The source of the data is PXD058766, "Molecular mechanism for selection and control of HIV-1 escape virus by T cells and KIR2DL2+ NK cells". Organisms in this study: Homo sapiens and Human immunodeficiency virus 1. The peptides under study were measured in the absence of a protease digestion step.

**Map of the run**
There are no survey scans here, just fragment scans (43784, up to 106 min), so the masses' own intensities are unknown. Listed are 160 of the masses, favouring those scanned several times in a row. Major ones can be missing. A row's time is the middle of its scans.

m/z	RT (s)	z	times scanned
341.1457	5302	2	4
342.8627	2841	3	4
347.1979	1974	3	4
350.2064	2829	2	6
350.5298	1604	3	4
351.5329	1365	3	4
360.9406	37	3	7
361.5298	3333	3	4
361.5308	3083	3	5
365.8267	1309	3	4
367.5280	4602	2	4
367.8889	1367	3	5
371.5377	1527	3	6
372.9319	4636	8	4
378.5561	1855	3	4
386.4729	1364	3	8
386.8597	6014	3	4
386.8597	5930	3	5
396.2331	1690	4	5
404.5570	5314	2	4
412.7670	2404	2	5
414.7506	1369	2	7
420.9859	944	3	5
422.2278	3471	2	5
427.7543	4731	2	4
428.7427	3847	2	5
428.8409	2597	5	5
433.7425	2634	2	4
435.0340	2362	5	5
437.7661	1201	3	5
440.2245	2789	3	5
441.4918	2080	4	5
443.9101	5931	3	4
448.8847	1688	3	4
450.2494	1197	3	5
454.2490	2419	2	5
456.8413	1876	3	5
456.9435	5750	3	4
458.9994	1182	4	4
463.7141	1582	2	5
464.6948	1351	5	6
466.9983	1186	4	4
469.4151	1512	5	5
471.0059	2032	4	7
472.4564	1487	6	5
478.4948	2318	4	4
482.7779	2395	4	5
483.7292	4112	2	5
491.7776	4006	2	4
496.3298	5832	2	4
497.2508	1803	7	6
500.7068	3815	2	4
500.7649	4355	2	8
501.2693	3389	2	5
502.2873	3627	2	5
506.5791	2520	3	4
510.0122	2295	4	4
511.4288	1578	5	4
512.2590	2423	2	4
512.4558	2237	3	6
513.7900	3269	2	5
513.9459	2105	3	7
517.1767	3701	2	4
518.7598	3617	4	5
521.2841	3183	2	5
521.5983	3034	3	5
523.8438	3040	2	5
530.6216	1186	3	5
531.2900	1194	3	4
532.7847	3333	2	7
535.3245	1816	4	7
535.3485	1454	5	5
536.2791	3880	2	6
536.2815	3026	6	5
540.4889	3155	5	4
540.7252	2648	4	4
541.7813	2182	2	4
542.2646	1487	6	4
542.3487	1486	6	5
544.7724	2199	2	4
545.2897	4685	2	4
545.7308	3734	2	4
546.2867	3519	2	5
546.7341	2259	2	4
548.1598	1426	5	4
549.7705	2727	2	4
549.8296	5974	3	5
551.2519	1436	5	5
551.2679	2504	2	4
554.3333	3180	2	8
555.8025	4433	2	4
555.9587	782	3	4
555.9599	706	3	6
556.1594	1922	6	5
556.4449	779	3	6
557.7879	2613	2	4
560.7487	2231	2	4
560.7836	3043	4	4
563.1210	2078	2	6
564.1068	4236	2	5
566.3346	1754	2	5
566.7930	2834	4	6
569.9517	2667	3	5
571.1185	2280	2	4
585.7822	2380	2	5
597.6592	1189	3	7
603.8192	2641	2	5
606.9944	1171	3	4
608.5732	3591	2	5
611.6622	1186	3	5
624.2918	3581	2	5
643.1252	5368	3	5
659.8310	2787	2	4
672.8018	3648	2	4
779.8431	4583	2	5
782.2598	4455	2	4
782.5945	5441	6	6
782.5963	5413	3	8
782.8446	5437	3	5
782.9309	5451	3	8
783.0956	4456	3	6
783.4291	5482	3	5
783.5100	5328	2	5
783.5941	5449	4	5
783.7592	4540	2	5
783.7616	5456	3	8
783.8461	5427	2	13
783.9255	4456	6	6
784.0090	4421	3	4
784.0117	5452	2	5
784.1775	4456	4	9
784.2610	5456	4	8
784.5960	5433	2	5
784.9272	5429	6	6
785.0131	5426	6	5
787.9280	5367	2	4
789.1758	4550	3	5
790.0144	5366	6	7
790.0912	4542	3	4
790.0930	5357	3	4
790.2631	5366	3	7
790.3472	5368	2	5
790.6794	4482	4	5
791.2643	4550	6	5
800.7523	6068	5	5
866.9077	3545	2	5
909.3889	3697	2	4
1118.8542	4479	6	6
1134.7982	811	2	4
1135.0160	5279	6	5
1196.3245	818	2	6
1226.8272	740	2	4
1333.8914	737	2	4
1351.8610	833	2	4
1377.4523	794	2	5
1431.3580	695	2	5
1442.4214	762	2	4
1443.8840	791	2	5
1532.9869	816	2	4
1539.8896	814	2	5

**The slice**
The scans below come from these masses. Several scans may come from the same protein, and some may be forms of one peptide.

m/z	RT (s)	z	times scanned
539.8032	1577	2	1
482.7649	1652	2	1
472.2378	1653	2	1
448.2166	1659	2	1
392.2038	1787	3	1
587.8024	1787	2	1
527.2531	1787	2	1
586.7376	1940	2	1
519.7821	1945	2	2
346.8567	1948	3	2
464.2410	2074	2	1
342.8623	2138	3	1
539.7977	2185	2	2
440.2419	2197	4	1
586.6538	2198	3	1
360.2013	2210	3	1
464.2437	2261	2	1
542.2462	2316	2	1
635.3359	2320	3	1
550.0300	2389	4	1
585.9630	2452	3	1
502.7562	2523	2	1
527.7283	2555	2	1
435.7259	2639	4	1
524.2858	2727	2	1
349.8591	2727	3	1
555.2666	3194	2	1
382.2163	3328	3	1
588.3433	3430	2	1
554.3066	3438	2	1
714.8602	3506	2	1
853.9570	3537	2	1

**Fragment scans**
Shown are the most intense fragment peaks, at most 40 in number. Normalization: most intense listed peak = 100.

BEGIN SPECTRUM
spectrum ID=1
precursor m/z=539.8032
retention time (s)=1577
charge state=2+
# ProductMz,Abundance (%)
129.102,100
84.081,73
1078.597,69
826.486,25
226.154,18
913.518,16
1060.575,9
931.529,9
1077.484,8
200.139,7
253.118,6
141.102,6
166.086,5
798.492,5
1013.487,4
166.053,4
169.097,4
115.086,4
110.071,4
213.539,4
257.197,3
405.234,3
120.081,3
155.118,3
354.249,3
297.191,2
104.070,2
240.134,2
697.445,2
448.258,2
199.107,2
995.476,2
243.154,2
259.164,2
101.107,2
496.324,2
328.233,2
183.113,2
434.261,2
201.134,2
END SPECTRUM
What each peak is:
imm(K-NH3): 84.08
a1: 101.11
imm(F): 120.08
y1: 166.09
b2-NH3: 183.11
b2: 200.14
y2: 253.12
b7-NH3++: 405.23
b8-H2O++: 448.26
b6: 697.45
a7: 798.49
b7: 826.49
b8: 913.52
p: 1078.60
What it could be:
1. KARKNVESF: 98%
From: Leucine-rich repeat and calponin homology domain-containing protein 4 (LRCH4, O75427)

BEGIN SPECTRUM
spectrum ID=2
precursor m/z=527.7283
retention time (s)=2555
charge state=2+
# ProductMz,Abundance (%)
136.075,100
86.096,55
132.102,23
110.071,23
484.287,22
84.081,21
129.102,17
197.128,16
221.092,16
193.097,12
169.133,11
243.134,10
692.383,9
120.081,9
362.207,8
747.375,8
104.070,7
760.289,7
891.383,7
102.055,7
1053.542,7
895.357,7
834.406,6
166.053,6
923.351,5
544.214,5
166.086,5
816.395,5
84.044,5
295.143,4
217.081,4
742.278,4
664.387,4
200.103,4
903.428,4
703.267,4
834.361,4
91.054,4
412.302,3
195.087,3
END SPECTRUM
What each peak is:
imm(E-H2O): 84.04
imm(L/I): 86.10
imm(E): 102.06
imm(H): 110.07
y1: 132.10
imm(Y): 136.08
a2: 193.10
internal GH: 195.09
internal ES: 217.08
b2: 221.09
y2-H2O: 243.13
y7: 834.36
y8: 891.38
a8: 895.36
b8: 923.35
What it could be:
1. YGYGHESEL: 90%
From: RNA-binding protein 4 (RBM4, Q9BWF3)

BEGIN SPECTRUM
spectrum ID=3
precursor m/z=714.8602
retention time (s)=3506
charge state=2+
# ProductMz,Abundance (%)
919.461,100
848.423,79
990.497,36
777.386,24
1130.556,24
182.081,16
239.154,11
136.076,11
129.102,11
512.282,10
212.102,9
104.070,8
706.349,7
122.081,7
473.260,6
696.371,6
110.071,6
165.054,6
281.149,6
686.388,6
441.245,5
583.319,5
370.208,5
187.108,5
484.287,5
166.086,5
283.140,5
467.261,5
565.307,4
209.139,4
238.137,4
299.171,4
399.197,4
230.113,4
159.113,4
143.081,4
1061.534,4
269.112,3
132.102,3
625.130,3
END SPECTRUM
What each peak is:
imm(Y): 136.08
internal AA: 143.08
internal SV-CO: 159.11
y1: 182.08
internal SV: 187.11
internal AAS-H2O: 212.10
internal AAS: 230.11
y2: 281.15
b6: 706.35
b7: 777.39
b8: 848.42
b9: 919.46
b10: 990.50
b11: 1061.53
b12-H2O: 1130.56
What it could be:
1. RSYEAVAAAAASVY: 99%
From: RNA-binding protein 4 (RBM4, Q9BWF3)

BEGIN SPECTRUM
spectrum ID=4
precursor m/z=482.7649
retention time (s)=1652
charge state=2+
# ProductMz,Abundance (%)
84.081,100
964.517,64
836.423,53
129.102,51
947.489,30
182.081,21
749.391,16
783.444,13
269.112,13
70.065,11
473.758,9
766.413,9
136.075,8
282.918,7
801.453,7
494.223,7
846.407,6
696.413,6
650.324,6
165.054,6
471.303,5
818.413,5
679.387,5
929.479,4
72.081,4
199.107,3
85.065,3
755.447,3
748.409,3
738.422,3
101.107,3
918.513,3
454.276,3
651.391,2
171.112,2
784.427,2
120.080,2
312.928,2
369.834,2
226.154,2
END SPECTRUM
What each peak is:
imm(P): 70.07
imm(V): 72.08
imm(K-NH3): 84.08
a1: 101.11
imm(Y): 136.08
y1: 182.08
b2-NH3: 199.11
y2: 269.11
b4-NH3: 454.28
b4: 471.30
p-H2O++: 473.76
y5: 494.22
y6: 650.32
b7-NH3: 679.39
b7: 696.41
y7: 749.39
a8: 755.45
b8-NH3: 766.41
b8: 783.44
y8-H2O: 818.41
y8: 836.42
p: 964.52
What it could be:
1. KSVRPGASY: 99%
From: Periphilin-1 (PPHLN1, Q8NEY8)

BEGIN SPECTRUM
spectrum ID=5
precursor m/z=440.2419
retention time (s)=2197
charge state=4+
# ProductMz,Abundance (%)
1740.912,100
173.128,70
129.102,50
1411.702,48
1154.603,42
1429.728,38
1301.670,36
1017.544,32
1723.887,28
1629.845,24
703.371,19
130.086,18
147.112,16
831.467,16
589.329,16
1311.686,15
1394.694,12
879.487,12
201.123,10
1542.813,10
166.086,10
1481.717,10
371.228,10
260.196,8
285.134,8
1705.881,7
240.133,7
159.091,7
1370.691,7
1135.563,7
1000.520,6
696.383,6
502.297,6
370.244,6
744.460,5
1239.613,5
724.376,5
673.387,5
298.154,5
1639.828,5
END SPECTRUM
What each peak is:
y1-H2O: 129.10
y1-NH3: 130.09
y1: 147.11
imm(W): 159.09
internal SI-CO: 173.13
internal SI: 201.12
y2: 260.20
internal FH: 285.13
y3-H2O: 370.24
y3-NH3: 371.23
y4: 502.30
y5: 589.33
y6: 703.37
b6-NH3: 724.38
y7: 831.47
y8-NH3: 1000.52
y8: 1017.54
y9: 1154.60
b10-NH3: 1239.61
y10: 1301.67
b11: 1370.69
y11: 1429.73
b12-NH3: 1481.72
y12: 1542.81
y13: 1629.85
What it could be:
1. KSIQFHWKNSNQIK: 99%
From: T-cell surface glycoprotein CD4 (CD4, P01730)

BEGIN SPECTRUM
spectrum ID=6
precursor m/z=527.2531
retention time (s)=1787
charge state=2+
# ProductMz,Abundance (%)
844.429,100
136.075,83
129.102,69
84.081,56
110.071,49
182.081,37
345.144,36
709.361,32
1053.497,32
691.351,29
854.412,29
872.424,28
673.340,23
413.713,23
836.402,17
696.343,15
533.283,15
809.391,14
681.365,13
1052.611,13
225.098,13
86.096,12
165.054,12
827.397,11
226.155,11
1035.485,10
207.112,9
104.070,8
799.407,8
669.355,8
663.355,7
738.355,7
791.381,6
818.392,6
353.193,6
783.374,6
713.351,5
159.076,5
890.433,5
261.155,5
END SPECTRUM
What each peak is:
imm(K-NH3): 84.08
imm(H): 110.07
imm(Y): 136.08
internal SA: 159.08
y1: 182.08
b2: 225.10
internal KP: 226.16
y2: 345.14
b3: 353.19
b5-H2O: 533.28
a7: 681.37
b7-H2O: 691.35
b7: 709.36
a8: 844.43
b8-H2O: 854.41
b8: 872.42
p: 1053.50
What it could be:
1. HSKPTSAYY: 99%
From: Leucine-rich repeat flightless-interacting protein 2 (LRRFIP2, Q9Y608)

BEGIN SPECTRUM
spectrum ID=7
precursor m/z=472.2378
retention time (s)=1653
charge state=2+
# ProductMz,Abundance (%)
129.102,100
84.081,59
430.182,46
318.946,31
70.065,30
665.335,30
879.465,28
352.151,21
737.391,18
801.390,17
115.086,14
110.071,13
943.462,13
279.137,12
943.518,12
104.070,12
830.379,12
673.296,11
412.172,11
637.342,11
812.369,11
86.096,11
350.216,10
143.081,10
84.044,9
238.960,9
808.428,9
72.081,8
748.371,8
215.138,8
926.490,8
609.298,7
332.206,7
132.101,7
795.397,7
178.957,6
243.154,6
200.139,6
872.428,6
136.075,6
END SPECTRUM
What each peak is:
imm(K-NH3): 84.08
imm(L/I): 86.10
imm(H): 110.07
a2: 115.09
y1: 132.10
b2: 143.08
y2-CH4SO: 215.14
y2: 279.14
y6-CH4SO: 609.30
a7: 637.34
b7: 665.34
y6: 673.30
y7-CH4SO: 737.39
b8-CH4SO: 748.37
y7: 801.39
y8-CH4SO: 808.43
b8: 812.37
y8: 872.43
p: 943.46
What it could be:
1. AAKDAAHM[Oxidation]L: 99%
From: Sperm-associated antigen 7 (SPAG7, O75391)

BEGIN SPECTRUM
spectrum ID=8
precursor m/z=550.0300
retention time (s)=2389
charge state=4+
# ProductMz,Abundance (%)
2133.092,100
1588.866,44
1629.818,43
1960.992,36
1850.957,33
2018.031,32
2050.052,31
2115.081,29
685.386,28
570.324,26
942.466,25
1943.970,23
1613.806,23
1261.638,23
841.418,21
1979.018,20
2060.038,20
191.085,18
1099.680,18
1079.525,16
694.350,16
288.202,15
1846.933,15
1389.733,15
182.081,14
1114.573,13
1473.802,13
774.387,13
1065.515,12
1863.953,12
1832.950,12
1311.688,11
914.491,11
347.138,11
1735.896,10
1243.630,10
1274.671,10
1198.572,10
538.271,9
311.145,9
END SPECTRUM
What each peak is:
a2: 191.09
b3: 347.14
y5-H2O: 570.32
y6: 685.39
y8: 914.49
b9-H2O: 1065.52
y10: 1114.57
y11-H2O: 1243.63
y11: 1261.64
y12: 1389.73
y14: 1588.87
y16-H2O: 1832.95
y16: 1850.96
y17-H2O: 1960.99
y17: 1979.02
b18-CH4SO: 2018.03
y18: 2050.05
What it could be:
1. M[Oxidation]AQFDAKKFAETQPKKDTP: 99%
From: Elongation factor 1-gamma (EEF1G, P26641)
Further peaks fit a co-eluting peptide: KIWHHTFYNELR, 3+, precursor 548.62. Ions: y2 288.20, y5 694.35, y6 841.42, y7 942.47, y8 1079.53

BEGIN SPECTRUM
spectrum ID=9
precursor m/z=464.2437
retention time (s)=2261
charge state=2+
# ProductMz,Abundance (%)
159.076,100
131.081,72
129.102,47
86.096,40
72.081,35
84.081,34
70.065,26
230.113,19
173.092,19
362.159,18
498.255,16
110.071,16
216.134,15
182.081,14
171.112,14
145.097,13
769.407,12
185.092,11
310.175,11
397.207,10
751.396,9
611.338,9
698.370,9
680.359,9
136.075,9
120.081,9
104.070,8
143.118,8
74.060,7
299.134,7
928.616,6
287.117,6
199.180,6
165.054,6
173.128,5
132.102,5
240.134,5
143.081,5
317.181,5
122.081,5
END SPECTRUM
What each peak is:
imm(T): 74.06
imm(K-NH3): 84.08
imm(L/I): 86.10
a2: 131.08
imm(Y): 136.08
internal AA: 143.08
b2: 159.08
y1: 182.08
internal SK: 216.13
b3: 230.11
b4-H2O: 299.13
y2: 310.18
internal TSK: 317.18
y3: 397.21
y4: 498.26
y5: 611.34
y6-H2O: 680.36
y6: 698.37
y7-H2O: 751.40
y7: 769.41
What it could be:
1. SAASLTSKY: 99%
From: Spastin (SPAST, Q9UBP0)

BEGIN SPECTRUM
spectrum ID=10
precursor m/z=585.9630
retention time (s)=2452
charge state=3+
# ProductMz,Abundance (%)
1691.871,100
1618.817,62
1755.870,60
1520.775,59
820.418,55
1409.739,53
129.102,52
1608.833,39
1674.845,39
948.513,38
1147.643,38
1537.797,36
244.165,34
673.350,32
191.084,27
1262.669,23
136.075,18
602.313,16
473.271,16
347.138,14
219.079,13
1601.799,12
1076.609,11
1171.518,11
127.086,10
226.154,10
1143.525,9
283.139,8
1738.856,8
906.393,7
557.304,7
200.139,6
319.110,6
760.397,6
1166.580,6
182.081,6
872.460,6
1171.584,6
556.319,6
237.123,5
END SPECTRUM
Against scan 8, this peptide measures about 441.22 Da lighter. Shared peaks include scan 8's b3. Moved by the same mass: that scan's y6 to 244.17 (y2 here), y8 to 473.27 (y4 here), y10 to 673.35 (y6 here), y11 to 820.42 (y7 here), y12 to 948.51 (y8 here).
What each peak is:
y1-H2O: 129.10
a2: 191.08
internal AK: 200.14
b2: 219.08
y2-H2O: 226.15
y2: 244.17
b3-CH4SO: 283.14
b3: 347.14
y4: 473.27
y5: 602.31
y6: 673.35
y13-H2O++: 760.40
y7: 820.42
b8-CH4SO: 872.46
y8: 948.51
y9: 1076.61
y10: 1147.64
y11: 1262.67
y12: 1409.74
y13-NH3: 1520.78
y13: 1537.80
y14: 1608.83
p: 1755.87
What it could be:
1. M[Oxidation]AQFDAKKFAETQPK: 99%
From: Elongation factor 1-gamma (EEF1G, P26641)

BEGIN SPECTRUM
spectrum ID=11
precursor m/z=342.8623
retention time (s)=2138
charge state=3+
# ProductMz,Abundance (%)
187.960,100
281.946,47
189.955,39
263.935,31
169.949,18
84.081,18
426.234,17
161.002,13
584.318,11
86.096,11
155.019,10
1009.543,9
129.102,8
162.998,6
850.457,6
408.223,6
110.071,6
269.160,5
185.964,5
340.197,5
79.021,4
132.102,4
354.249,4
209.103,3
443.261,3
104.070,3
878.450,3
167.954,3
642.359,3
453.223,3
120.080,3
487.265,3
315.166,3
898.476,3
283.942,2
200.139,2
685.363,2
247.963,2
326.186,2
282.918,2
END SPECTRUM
What each peak is:
imm(K-NH3): 84.08
imm(L/I): 86.10
imm(H): 110.07
imm(F): 120.08
y1: 132.10
b2: 200.14
y2: 269.16
y3: 340.20
b4-NH3: 426.23
b4: 443.26
y4: 487.27
y5: 584.32
b8-NH3: 878.45
y8: 898.48
What it could be:
1. KAKDPFAHL: 99%
From: Elongation factor 1-gamma (EEF1G, P26641)

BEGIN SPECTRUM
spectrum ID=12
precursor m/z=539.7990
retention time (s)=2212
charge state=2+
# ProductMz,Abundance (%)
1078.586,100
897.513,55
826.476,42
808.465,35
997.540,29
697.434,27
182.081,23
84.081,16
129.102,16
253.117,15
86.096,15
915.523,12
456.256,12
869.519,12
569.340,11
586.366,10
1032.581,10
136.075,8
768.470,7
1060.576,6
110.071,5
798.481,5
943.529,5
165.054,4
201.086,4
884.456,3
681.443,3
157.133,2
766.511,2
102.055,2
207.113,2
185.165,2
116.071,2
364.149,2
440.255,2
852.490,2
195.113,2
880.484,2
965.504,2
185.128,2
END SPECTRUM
What each peak is:
imm(K-NH3): 84.08
imm(L/I): 86.10
imm(E): 102.06
imm(Y): 136.08
a2: 157.13
y1: 182.08
b2: 185.13
internal EA: 201.09
y2: 253.12
y3-H2O: 364.15
b8-H2O++: 440.26
b4: 456.26
b5: 569.34
b6: 697.43
a7: 798.48
b7-H2O: 808.47
b7: 826.48
a8: 869.52
b8-NH3: 880.48
b8: 897.51
y8: 965.50
p: 1078.59
What it could be:
1. LARDLKEAY: 99%
From: GATOR1 complex protein NPRL3 (NPRL3, Q12980)

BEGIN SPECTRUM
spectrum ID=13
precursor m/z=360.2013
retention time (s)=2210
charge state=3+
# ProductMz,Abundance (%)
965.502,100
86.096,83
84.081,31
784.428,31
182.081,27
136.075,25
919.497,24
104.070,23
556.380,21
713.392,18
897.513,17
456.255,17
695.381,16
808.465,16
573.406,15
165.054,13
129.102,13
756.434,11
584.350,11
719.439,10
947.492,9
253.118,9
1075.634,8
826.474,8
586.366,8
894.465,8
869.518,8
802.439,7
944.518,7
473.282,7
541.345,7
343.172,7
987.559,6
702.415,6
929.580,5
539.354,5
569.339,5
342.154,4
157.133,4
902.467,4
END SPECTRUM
Same neutral mass as scan 12, at another charge and at about the same time. The peaks in common include scan 12's b4, b5, b7, b8, y1, y2 and y8.
What each peak is:
imm(K-NH3): 84.08
imm(L/I): 86.10
imm(Y): 136.08
a2: 157.13
y1: 182.08
y2: 253.12
internal ARD: 343.17
b4: 456.26
a5: 541.35
b5: 569.34
b7-H2O: 808.47
b7: 826.47
a8: 869.52
y7: 894.47
b8: 897.51
y8-H2O: 947.49
y8: 965.50
What it could be:
1. LARDLKEAY: 99%
From: GATOR1 complex protein NPRL3 (NPRL3, Q12980)

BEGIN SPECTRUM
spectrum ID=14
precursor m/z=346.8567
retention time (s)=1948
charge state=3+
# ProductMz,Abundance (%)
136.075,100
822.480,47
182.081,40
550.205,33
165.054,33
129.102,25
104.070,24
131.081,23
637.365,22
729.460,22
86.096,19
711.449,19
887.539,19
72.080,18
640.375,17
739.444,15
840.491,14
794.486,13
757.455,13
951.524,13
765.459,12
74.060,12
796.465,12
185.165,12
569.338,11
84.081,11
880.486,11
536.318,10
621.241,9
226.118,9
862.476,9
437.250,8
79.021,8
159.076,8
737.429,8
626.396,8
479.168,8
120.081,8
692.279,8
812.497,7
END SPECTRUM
What each peak is:
imm(V): 72.08
imm(T): 74.06
imm(K-NH3): 84.08
a2: 131.08
imm(Y): 136.08
b2: 159.08
y1: 182.08
y3: 437.25
y4: 536.32
y5: 637.37
y6: 765.46
y7-H2O: 862.48
y7: 880.49
y8: 951.52
What it could be:
1. SADKTVRVY: 99%
From: Zinc finger protein 106 (ZNF106, Q9H2Y7)

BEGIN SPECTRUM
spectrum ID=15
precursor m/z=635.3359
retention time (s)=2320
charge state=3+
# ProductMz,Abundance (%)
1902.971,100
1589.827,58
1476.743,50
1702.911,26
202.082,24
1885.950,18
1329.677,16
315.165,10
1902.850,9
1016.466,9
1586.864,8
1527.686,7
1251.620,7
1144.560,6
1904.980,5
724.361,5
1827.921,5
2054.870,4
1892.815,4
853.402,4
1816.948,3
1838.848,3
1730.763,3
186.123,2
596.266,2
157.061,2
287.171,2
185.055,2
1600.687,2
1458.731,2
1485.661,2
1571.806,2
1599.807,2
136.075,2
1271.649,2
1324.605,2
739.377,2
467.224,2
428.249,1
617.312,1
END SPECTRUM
What each peak is:
imm(Y): 136.08
b2-NH3: 185.06
internal GK: 186.12
b2: 202.08
a3: 287.17
b3: 315.17
b4: 428.25
y3: 467.22
y4: 596.27
y5: 724.36
y6: 853.40
y7: 1016.47
y8: 1144.56
y10: 1329.68
y11-H2O: 1458.73
y11: 1476.74
y12-H2O: 1571.81
y12: 1589.83
y13: 1702.91
y14: 1816.95
What it could be:
1. SNILFGKKYEKERYE: 99%
From: ATP-binding cassette sub-family C member 4 (ABCC4, O15439)

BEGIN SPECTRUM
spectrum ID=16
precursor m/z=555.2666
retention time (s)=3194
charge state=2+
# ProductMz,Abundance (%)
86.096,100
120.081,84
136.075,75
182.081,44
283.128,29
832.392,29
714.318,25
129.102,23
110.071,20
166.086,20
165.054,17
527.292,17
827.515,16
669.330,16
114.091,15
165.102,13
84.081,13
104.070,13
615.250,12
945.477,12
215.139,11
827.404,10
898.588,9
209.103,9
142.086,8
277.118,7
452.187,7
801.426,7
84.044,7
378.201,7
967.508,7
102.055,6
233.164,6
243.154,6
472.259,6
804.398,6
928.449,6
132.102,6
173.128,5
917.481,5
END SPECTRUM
What each peak is:
imm(Q-NH3): 84.04
imm(L/I): 86.10
imm(H): 110.07
imm(Y): 136.08
y1: 182.08
b2: 209.10
internal LT: 215.14
y2: 283.13
y3-H2O: 378.20
b4: 452.19
b5: 615.25
b6: 714.32
b7: 827.40
b8: 928.45
What it could be:
1. HAQDYVLTY: 99%
From: Desmocollin-2 (DSC2, Q02487)

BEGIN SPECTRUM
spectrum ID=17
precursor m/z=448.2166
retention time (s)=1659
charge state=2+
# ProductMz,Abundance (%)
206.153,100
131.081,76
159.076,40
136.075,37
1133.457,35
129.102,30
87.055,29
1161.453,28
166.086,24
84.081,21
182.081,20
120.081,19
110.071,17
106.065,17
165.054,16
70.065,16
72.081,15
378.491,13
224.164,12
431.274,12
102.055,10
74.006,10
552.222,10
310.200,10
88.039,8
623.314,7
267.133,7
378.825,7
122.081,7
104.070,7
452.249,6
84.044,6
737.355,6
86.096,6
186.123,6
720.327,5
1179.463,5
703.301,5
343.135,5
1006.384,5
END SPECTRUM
What each peak is:
imm(K-NH3): 84.08
imm(N): 87.06
imm(F): 120.08
a2: 131.08
b2: 159.08
y1: 166.09
y2: 267.13
internal NGNG: 343.14
y4: 452.25
y6: 623.31
y7-NH3: 720.33
y7: 737.36
What it could be:
1. SANGNGKTF: 99%
From: Trinucleotide repeat-containing gene 6A protein (TNRC6A, Q8NDV7)

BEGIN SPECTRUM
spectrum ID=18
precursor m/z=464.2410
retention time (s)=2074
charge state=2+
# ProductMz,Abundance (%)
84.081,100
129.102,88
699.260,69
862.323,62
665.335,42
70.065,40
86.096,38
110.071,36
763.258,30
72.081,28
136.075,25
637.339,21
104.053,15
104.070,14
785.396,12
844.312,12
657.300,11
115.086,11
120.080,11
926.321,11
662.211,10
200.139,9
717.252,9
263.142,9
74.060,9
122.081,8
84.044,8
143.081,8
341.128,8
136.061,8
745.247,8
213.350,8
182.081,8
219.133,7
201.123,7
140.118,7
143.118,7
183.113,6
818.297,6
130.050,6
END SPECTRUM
Compared with scan 7, this peptide measures about 15.99 Da lighter. Shared peaks include that scan's b2 and b7. Shifted by that mass: scan 7's y2 to 263.14, y6 to 657.30, y7 to 785.40.
What each peak is:
imm(K-NH3): 84.08
imm(L/I): 86.10
imm(M): 104.05
imm(H): 110.07
a2: 115.09
b2: 143.08
y2: 263.14
a7: 637.34
y6: 657.30
b7: 665.34
y7: 785.40
What it could be:
1. AAKDAAHML: 90%
From: Sperm-associated antigen 7 (SPAG7, O75391)

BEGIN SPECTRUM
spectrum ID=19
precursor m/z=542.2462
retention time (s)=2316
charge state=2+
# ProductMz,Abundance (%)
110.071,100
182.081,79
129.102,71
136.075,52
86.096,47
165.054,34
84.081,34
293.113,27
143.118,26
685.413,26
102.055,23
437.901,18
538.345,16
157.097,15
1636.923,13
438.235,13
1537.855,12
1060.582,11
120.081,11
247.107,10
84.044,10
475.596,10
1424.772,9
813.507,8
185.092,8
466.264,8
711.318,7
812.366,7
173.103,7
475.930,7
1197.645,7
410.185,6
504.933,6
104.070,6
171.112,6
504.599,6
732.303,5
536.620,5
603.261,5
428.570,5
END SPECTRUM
What each peak is:
imm(E-H2O): 84.04
imm(K-NH3): 84.08
a1: 102.06
imm(Y): 136.08
y1: 182.08
y2-H2O: 293.11
b5: 603.26
y6: 711.32
What it could be:
1. EKDTEVAEY: 75%
From: Superkiller complex protein 3 (SKIC3, Q6PGP7), if the peptide is right

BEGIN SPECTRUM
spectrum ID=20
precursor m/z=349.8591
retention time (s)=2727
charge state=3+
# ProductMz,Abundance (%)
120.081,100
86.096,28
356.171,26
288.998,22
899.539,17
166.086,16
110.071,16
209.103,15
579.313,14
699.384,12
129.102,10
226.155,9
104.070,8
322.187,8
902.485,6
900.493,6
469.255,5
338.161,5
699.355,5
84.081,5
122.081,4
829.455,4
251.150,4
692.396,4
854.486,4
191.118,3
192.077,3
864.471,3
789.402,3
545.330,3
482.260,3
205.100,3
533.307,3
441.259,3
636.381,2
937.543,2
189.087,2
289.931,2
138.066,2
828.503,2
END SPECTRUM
What each peak is:
imm(K-NH3): 84.08
imm(L/I): 86.10
imm(H): 110.07
imm(F): 120.08
y1: 166.09
internal ST: 189.09
a2: 191.12
internal AH: 209.10
internal PK: 226.16
internal HL: 251.15
internal AHL: 322.19
b3-H2O: 338.16
b3: 356.17
a4: 441.26
b4: 469.26
y4: 482.26
y5: 579.31
y6: 692.40
y7: 829.46
b8-H2O: 864.47
y8: 900.49
What it could be:
1. FAHLPKSTF: 99%
From: Elongation factor 1-gamma (EEF1G, P26641)

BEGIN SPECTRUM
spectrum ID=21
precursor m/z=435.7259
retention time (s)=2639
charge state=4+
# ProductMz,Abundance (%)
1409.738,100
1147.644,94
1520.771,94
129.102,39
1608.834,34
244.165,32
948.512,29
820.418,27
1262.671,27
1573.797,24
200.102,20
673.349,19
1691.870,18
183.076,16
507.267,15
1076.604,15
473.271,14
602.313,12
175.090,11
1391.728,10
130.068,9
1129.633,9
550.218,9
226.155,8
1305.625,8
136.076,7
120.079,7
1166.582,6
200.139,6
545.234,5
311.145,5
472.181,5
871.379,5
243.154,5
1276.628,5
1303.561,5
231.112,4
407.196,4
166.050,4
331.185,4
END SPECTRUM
Compared with scan 10, this peptide measures about 15.99 Da lighter. Recurring here: that scan's y6, y7, y8, y9, y10, y11, y12 and y14.
What each peak is:
imm(F): 120.08
y1-H2O: 129.10
a2: 175.09
internal AQ: 200.10
internal AK: 200.14
y2-H2O: 226.16
y2: 244.17
y4: 473.27
y5: 602.31
y6: 673.35
y7: 820.42
y8: 948.51
y9: 1076.60
y10-H2O: 1129.63
y10: 1147.64
y11: 1262.67
y12-H2O: 1391.73
y12: 1409.74
y13-NH3: 1520.77
y14: 1608.83
What it could be:
1. MAQFDAKKFAETQPK: 99%
From: Elongation factor 1-gamma (EEF1G, P26641)

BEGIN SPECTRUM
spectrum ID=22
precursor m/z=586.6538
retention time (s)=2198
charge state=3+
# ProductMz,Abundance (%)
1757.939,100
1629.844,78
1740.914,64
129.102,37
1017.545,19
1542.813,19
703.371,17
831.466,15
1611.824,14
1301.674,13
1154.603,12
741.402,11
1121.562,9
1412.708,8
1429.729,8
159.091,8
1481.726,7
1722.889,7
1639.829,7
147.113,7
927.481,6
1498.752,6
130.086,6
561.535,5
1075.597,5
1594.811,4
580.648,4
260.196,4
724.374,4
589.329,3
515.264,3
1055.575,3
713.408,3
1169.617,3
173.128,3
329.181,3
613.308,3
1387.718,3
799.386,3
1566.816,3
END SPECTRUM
Same neutral mass as scan 5, in a different charge state and at about the same time. Shared peaks include that scan's y6, y7, y8, y9, y10, y11, y12 and y13.
What each peak is:
y1-H2O: 129.10
y1-NH3: 130.09
y1: 147.11
imm(W): 159.09
y2: 260.20
internal SIQ: 329.18
p-H2O+++: 580.65
y5: 589.33
y6: 703.37
a6: 713.41
b6-NH3: 724.37
b6: 741.40
y7: 831.47
b7: 927.48
y8: 1017.55
b8: 1055.58
y9: 1154.60
b9: 1169.62
y10: 1301.67
y11-NH3: 1412.71
y11: 1429.73
b12-NH3: 1481.73
b12: 1498.75
y12: 1542.81
b13-NH3: 1594.81
b13: 1611.82
y13: 1629.84
p: 1757.94
What it could be:
1. KSIQFHWKNSNQIK: 99%
From: T-cell surface glycoprotein CD4 (CD4, P01730)

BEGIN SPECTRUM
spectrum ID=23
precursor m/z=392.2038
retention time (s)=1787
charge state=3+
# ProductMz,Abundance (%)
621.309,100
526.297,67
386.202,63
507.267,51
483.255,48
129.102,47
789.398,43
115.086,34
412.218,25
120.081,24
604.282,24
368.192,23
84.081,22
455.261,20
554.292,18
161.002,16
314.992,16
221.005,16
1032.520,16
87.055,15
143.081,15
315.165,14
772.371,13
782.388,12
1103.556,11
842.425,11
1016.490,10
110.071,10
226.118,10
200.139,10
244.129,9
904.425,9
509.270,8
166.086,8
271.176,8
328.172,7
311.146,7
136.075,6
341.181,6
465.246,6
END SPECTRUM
What each peak is:
imm(K-NH3): 84.08
imm(N): 87.06
a2: 115.09
imm(F): 120.08
b2: 143.08
y1: 166.09
internal AK: 200.14
internal KD: 244.13
b3: 271.18
internal AKD: 315.17
internal NGR: 328.17
internal KDP: 341.18
b4-H2O: 368.19
b4: 386.20
internal AKDP: 412.22
a5: 455.26
b5-H2O: 465.25
b5: 483.26
y4: 507.27
a6: 526.30
b6: 554.29
y5-NH3: 604.28
y5: 621.31
y7-NH3: 772.37
y7: 789.40
y8: 904.43
y9: 1032.52
y10: 1103.56
What it could be:
1. AAKDPANGRQF: 99%
From: Nuclear pore complex protein Nup85 (NUP85, Q9BW27)

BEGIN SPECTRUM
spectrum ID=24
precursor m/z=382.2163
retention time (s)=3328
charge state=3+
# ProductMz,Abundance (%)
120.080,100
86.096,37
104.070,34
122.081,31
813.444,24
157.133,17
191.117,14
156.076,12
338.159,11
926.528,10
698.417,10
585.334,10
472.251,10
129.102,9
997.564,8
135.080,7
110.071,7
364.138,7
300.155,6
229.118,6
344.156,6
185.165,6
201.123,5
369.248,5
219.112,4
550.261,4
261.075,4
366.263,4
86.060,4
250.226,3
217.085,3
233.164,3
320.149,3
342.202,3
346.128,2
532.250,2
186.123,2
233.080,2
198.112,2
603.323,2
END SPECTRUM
What each peak is:
imm(L/I): 86.10
imm(H): 110.07
imm(F): 120.08
y1: 156.08
a2: 191.12
internal ID-CO: 201.12
b2: 219.11
internal ID: 229.12
internal AID: 300.16
internal IDI: 342.20
y3: 344.16
y4: 472.25
y5: 585.33
y6: 698.42
y7: 813.44
y8: 926.53
y9: 997.56
What it could be:
1. FAIDIIKSTH: 99%
From: Inorganic pyrophosphatase (PPA1, Q15181)

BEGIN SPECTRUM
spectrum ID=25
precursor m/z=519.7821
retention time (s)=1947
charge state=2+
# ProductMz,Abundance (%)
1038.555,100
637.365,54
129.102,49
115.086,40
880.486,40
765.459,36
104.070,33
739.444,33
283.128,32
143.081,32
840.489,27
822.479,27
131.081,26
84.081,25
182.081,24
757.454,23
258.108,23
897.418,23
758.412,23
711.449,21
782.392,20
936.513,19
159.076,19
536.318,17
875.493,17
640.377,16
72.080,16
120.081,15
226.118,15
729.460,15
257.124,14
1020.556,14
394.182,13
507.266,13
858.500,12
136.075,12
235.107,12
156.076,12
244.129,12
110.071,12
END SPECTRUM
The same neutral mass as scan 14, in a different charge state and at about the same time. Recurring here: that scan's b2, y1, y4, y5, y6 and y7.
What each peak is:
imm(V): 72.08
imm(K-NH3): 84.08
a2: 131.08
imm(Y): 136.08
b2: 159.08
y1: 182.08
y4: 536.32
y5: 637.37
b7: 758.41
y6: 765.46
y7: 880.49
p: 1038.56
What it could be:
1. SADKTVRVY: 99%
From: Zinc finger protein 106 (ZNF106, Q9H2Y7)
Further peaks fit a co-eluting peptide: AADFQLHTH, 2+, precursor 520.25. Ions: b2 143.08, y1 156.08, y2 257.12, b3 258.11, y3 394.18, y4 507.27, y6 782.39, y7 897.42

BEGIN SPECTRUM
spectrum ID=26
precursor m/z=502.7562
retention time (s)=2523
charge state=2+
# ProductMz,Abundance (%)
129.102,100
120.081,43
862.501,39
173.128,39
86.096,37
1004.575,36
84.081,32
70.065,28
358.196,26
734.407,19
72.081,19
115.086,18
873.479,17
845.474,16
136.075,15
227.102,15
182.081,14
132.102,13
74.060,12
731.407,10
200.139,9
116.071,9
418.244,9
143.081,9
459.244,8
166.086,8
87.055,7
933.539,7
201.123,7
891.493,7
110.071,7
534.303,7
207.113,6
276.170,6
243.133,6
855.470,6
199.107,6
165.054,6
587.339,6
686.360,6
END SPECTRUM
What each peak is:
imm(P): 70.07
imm(V): 72.08
imm(T): 74.06
imm(L/I): 86.10
imm(H): 110.07
imm(Y): 136.08
y1: 182.08
b5: 534.30
What it could be:
1. HISPVTSTY: 90%
From: Coiled-coil domain-containing protein 181 (CCDC181, Q5TID7)
Further peaks fit a co-eluting peptide: AAKFKTPEL, 2+, precursor 502.79. Ions: y1 132.10, b2 143.08, y3 358.20, b4 418.24, y4 459.24, y5 587.34, y6 734.41, y7 862.50, b8 873.48, y8 933.54

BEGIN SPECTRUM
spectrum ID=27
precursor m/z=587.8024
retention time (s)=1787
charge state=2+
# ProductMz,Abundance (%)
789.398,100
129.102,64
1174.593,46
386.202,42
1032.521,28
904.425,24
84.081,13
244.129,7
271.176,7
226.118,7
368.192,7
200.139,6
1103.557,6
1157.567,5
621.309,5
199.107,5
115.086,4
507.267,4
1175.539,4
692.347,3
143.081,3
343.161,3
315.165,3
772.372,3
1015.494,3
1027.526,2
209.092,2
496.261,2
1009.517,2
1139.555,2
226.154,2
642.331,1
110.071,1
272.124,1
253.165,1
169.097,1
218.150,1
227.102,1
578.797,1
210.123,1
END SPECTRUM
The same neutral mass as scan 23, in a different charge state and at about the same time. Shared peaks include that scan's b3, b4, y4, y5, y7, y8, y9 and y10.
What each peak is:
imm(K-NH3): 84.08
a2: 115.09
b2: 143.08
internal PA: 169.10
internal AK: 200.14
internal KD: 244.13
b3-H2O: 253.17
b3: 271.18
internal AKD: 315.17
b4-H2O: 368.19
b4: 386.20
b10-H2O++: 496.26
y4: 507.27
p-H2O++: 578.80
y5: 621.31
y6: 692.35
y7-NH3: 772.37
y7: 789.40
y8: 904.43
b10: 1009.52
y9-NH3: 1015.49
y9: 1032.52
y10: 1103.56
p: 1174.59
What it could be:
1. AAKDPANGRQF: 99%
From: Nuclear pore complex protein Nup85 (NUP85, Q9BW27)

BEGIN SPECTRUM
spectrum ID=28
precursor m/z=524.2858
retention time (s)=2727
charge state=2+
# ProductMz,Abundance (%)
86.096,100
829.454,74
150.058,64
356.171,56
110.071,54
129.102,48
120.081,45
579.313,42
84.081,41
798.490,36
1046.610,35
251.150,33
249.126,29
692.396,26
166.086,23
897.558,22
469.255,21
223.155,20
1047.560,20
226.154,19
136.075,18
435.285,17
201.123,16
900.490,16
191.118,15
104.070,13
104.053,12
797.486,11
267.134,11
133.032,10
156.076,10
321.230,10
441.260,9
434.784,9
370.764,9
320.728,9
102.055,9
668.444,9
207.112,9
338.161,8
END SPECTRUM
The same neutral mass as scan 20, in a different charge state and at about the same time. The peaks in common include scan 20's b3, b4, y1, y5, y6, y7 and y8.
What each peak is:
imm(K-NH3): 84.08
imm(L/I): 86.10
imm(H): 110.07
imm(F): 120.08
y1: 166.09
a2: 191.12
internal HL-CO: 223.16
internal PK: 226.15
internal HL: 251.15
y2: 267.13
b3-H2O: 338.16
b3: 356.17
a4: 441.26
b4: 469.26
y5: 579.31
y6: 692.40
y7: 829.45
y8: 900.49
p: 1047.56
What it could be:
1. FAHLPKSTF: 99%
From: Elongation factor 1-gamma (EEF1G, P26641)

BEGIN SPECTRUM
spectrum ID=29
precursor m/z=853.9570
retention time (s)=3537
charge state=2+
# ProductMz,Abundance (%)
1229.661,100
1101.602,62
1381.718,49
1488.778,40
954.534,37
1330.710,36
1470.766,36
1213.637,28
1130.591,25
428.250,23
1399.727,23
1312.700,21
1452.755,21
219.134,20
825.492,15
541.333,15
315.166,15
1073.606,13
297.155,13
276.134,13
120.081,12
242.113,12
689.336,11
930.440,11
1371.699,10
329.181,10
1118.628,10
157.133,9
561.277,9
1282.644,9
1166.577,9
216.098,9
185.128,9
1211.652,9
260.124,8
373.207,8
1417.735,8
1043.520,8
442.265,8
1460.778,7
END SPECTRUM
What each peak is:
imm(F): 120.08
internal AI-CO: 157.13
internal AI: 185.13
internal SQ: 216.10
y2: 219.13
internal TSA-H2O: 242.11
internal TSA: 260.12
internal FQ: 276.13
b3-H2O: 297.16
b3: 315.17
internal SQL: 329.18
internal TSAI: 373.21
b4: 428.25
internal SQLI: 442.27
b5: 541.33
internal QREF: 561.28
b7: 825.49
b8: 954.53
a9: 1073.61
b9: 1101.60
y10: 1166.58
b10-H2O: 1211.65
b10: 1229.66
b11-H2O: 1312.70
b11: 1330.71
b12-H2O: 1399.73
b12: 1417.74
a13: 1460.78
b13-H2O: 1470.77
b13: 1488.78
What it could be:
1. VSQLIQREFQTSAIS: 99%
From: ATP synthase F(0) complex subunit C3, mitochondrial (ATP5MC3, P48201)

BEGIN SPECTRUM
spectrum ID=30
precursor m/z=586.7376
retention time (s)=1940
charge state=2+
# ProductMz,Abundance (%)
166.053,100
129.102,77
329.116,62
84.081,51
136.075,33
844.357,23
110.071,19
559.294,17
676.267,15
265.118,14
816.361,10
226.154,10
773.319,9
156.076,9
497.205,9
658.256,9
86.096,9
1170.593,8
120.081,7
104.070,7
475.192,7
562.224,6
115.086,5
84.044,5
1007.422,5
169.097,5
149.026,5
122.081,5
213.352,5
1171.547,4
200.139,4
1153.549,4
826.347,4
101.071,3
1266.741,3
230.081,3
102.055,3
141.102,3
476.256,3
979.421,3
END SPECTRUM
What each peak is:
y1-CH4SO: 102.06
imm(H): 110.07
imm(Y): 136.08
internal PA-CO: 141.10
y1: 166.05
internal PA: 169.10
y2-CH4SO: 265.12
y2: 329.12
b4: 475.19
y4: 497.21
b5: 562.22
b6-H2O: 658.26
b6: 676.27
b7: 773.32
a8: 816.36
b8-H2O: 826.35
b8: 844.36
a9: 979.42
b9: 1007.42
What it could be:
1. SSYHSNPAYM[Oxidation]: 99%
From: Histone acetyltransferase KAT6A (KAT6A, Q92794)

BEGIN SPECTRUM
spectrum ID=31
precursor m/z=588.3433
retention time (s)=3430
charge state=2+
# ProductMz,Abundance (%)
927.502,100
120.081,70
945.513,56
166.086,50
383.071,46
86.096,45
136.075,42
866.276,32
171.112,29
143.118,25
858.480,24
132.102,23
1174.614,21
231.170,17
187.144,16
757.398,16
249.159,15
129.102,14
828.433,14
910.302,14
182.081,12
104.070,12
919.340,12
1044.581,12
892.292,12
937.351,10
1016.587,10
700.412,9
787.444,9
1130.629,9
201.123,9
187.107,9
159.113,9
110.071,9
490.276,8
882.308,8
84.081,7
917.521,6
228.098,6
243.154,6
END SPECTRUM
What each peak is:
imm(L/I): 86.10
y1: 132.10
imm(Y): 136.08
a2: 143.12
internal SV-CO: 159.11
b2: 171.11
internal SV: 187.11
internal IS: 201.12
y2: 231.17
b4: 490.28
b6: 700.41
b7: 787.44
b8: 858.48
a9: 917.52
b9-H2O: 927.50
b9: 945.51
a10: 1016.59
b10: 1044.58
What it could be:
1. VAYRPISASVL: 99%
From: ATP synthase F(0) complex subunit C3, mitochondrial (ATP5MC3, P48201)

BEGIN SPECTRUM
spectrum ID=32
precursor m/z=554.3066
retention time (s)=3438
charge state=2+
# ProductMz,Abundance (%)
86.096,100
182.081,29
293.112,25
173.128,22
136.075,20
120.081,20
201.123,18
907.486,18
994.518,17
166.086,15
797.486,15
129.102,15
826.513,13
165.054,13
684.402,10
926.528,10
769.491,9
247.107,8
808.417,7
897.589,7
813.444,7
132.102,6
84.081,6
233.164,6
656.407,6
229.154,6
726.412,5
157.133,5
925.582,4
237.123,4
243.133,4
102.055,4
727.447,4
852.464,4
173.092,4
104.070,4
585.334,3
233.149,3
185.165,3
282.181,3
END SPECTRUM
What each peak is:
imm(L/I): 86.10
imm(E): 102.06
imm(Y): 136.08
a2: 173.13
y1: 182.08
b2: 201.12
internal IE: 243.13
b3-H2O: 282.18
y2-H2O: 293.11
b5: 585.33
a6: 656.41
b6: 684.40
a7: 769.49
b7: 797.49
y6: 808.42
y7: 907.49
b8: 926.53
y8: 994.52
What it could be:
1. ISVERVIEY: 99%
From: ATP-binding cassette sub-family C member 4 (ABCC4, O15439)

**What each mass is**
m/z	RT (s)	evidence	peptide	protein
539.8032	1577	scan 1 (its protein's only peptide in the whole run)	KARKNVESF	LRCH4 (rests on one peptide)
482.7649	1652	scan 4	KSVRPGASY	PPHLN1
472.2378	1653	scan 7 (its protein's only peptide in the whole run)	AAKDAAHM[Oxidation]L	SPAG7 (rests on one peptide)
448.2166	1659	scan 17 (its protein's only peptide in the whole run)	SANGNGKTF	TNRC6A (rests on one peptide)
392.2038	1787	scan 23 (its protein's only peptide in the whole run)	AAKDPANGRQF	NUP85 (rests on one peptide)
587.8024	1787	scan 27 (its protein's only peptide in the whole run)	AAKDPANGRQF	NUP85 (rests on one peptide)
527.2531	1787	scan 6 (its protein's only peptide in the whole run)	HSKPTSAYY	LRRFIP2 (rests on one peptide)
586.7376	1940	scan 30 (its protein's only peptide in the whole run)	SSYHSNPAYM[Oxidation]	KAT6A (rests on one peptide)
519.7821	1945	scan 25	SADKTVRVY	ZNF106
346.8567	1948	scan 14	SADKTVRVY	ZNF106
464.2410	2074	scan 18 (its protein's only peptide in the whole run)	AAKDAAHML	SPAG7 (rests on one peptide)
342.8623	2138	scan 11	KAKDPFAHL	EEF1G
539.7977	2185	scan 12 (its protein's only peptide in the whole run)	LARDLKEAY	NPRL3 (rests on one peptide)
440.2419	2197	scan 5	KSIQFHWKNSNQIK	CD4
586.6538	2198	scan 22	KSIQFHWKNSNQIK	CD4
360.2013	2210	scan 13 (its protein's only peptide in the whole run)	LARDLKEAY	NPRL3 (rests on one peptide)
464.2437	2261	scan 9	SAASLTSKY	SPAST
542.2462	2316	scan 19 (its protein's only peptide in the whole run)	EKDTEVAEY (uncertain)	SKIC3, if the peptide is right (rests on one peptide)
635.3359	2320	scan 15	SNILFGKKYEKERYE	ABCC4
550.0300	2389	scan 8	M[Oxidation]AQFDAKKFAETQPKKDTP	EEF1G
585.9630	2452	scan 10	M[Oxidation]AQFDAKKFAETQPK	EEF1G
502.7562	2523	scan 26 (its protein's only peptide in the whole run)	HISPVTSTY	CCDC181 (rests on one peptide)
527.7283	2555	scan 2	YGYGHESEL	RBM4
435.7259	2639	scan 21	MAQFDAKKFAETQPK	EEF1G
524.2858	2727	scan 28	FAHLPKSTF	EEF1G
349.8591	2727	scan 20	FAHLPKSTF	EEF1G
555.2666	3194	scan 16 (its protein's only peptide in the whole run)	HAQDYVLTY	DSC2 (rests on one peptide)
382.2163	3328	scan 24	FAIDIIKSTH	PPA1
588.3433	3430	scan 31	VAYRPISASVL	ATP5MC3
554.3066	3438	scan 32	ISVERVIEY	ABCC4
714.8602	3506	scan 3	RSYEAVAAAAASVY	RBM4
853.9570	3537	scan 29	VSQLIQREFQTSAIS	ATP5MC3

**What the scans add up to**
- Scans 2 and 3: 2 peptides of RNA-binding protein 4 (RBM4, Q9BWF3). These scans cover residues 229-242 and 325-333 of its 364 residues.
- Scans 8, 10, 11, 20, 21 and 28: 4 peptides of Elongation factor 1-gamma (EEF1G, P26641). These scans cover residues 213-231 and 275-288 of its 437 residues.
- Scans 15 and 32: 2 peptides of ATP-binding cassette sub-family C member 4 (ABCC4, O15439). These scans cover residues 491-505 and 1008-1016 of its 1325 residues.
- Scans 29 and 31: 2 peptides of ATP synthase F(0) complex subunit C3, mitochondrial (ATP5MC3, P48201). These scans cover residues 20-30 and 52-66 of its 142 residues.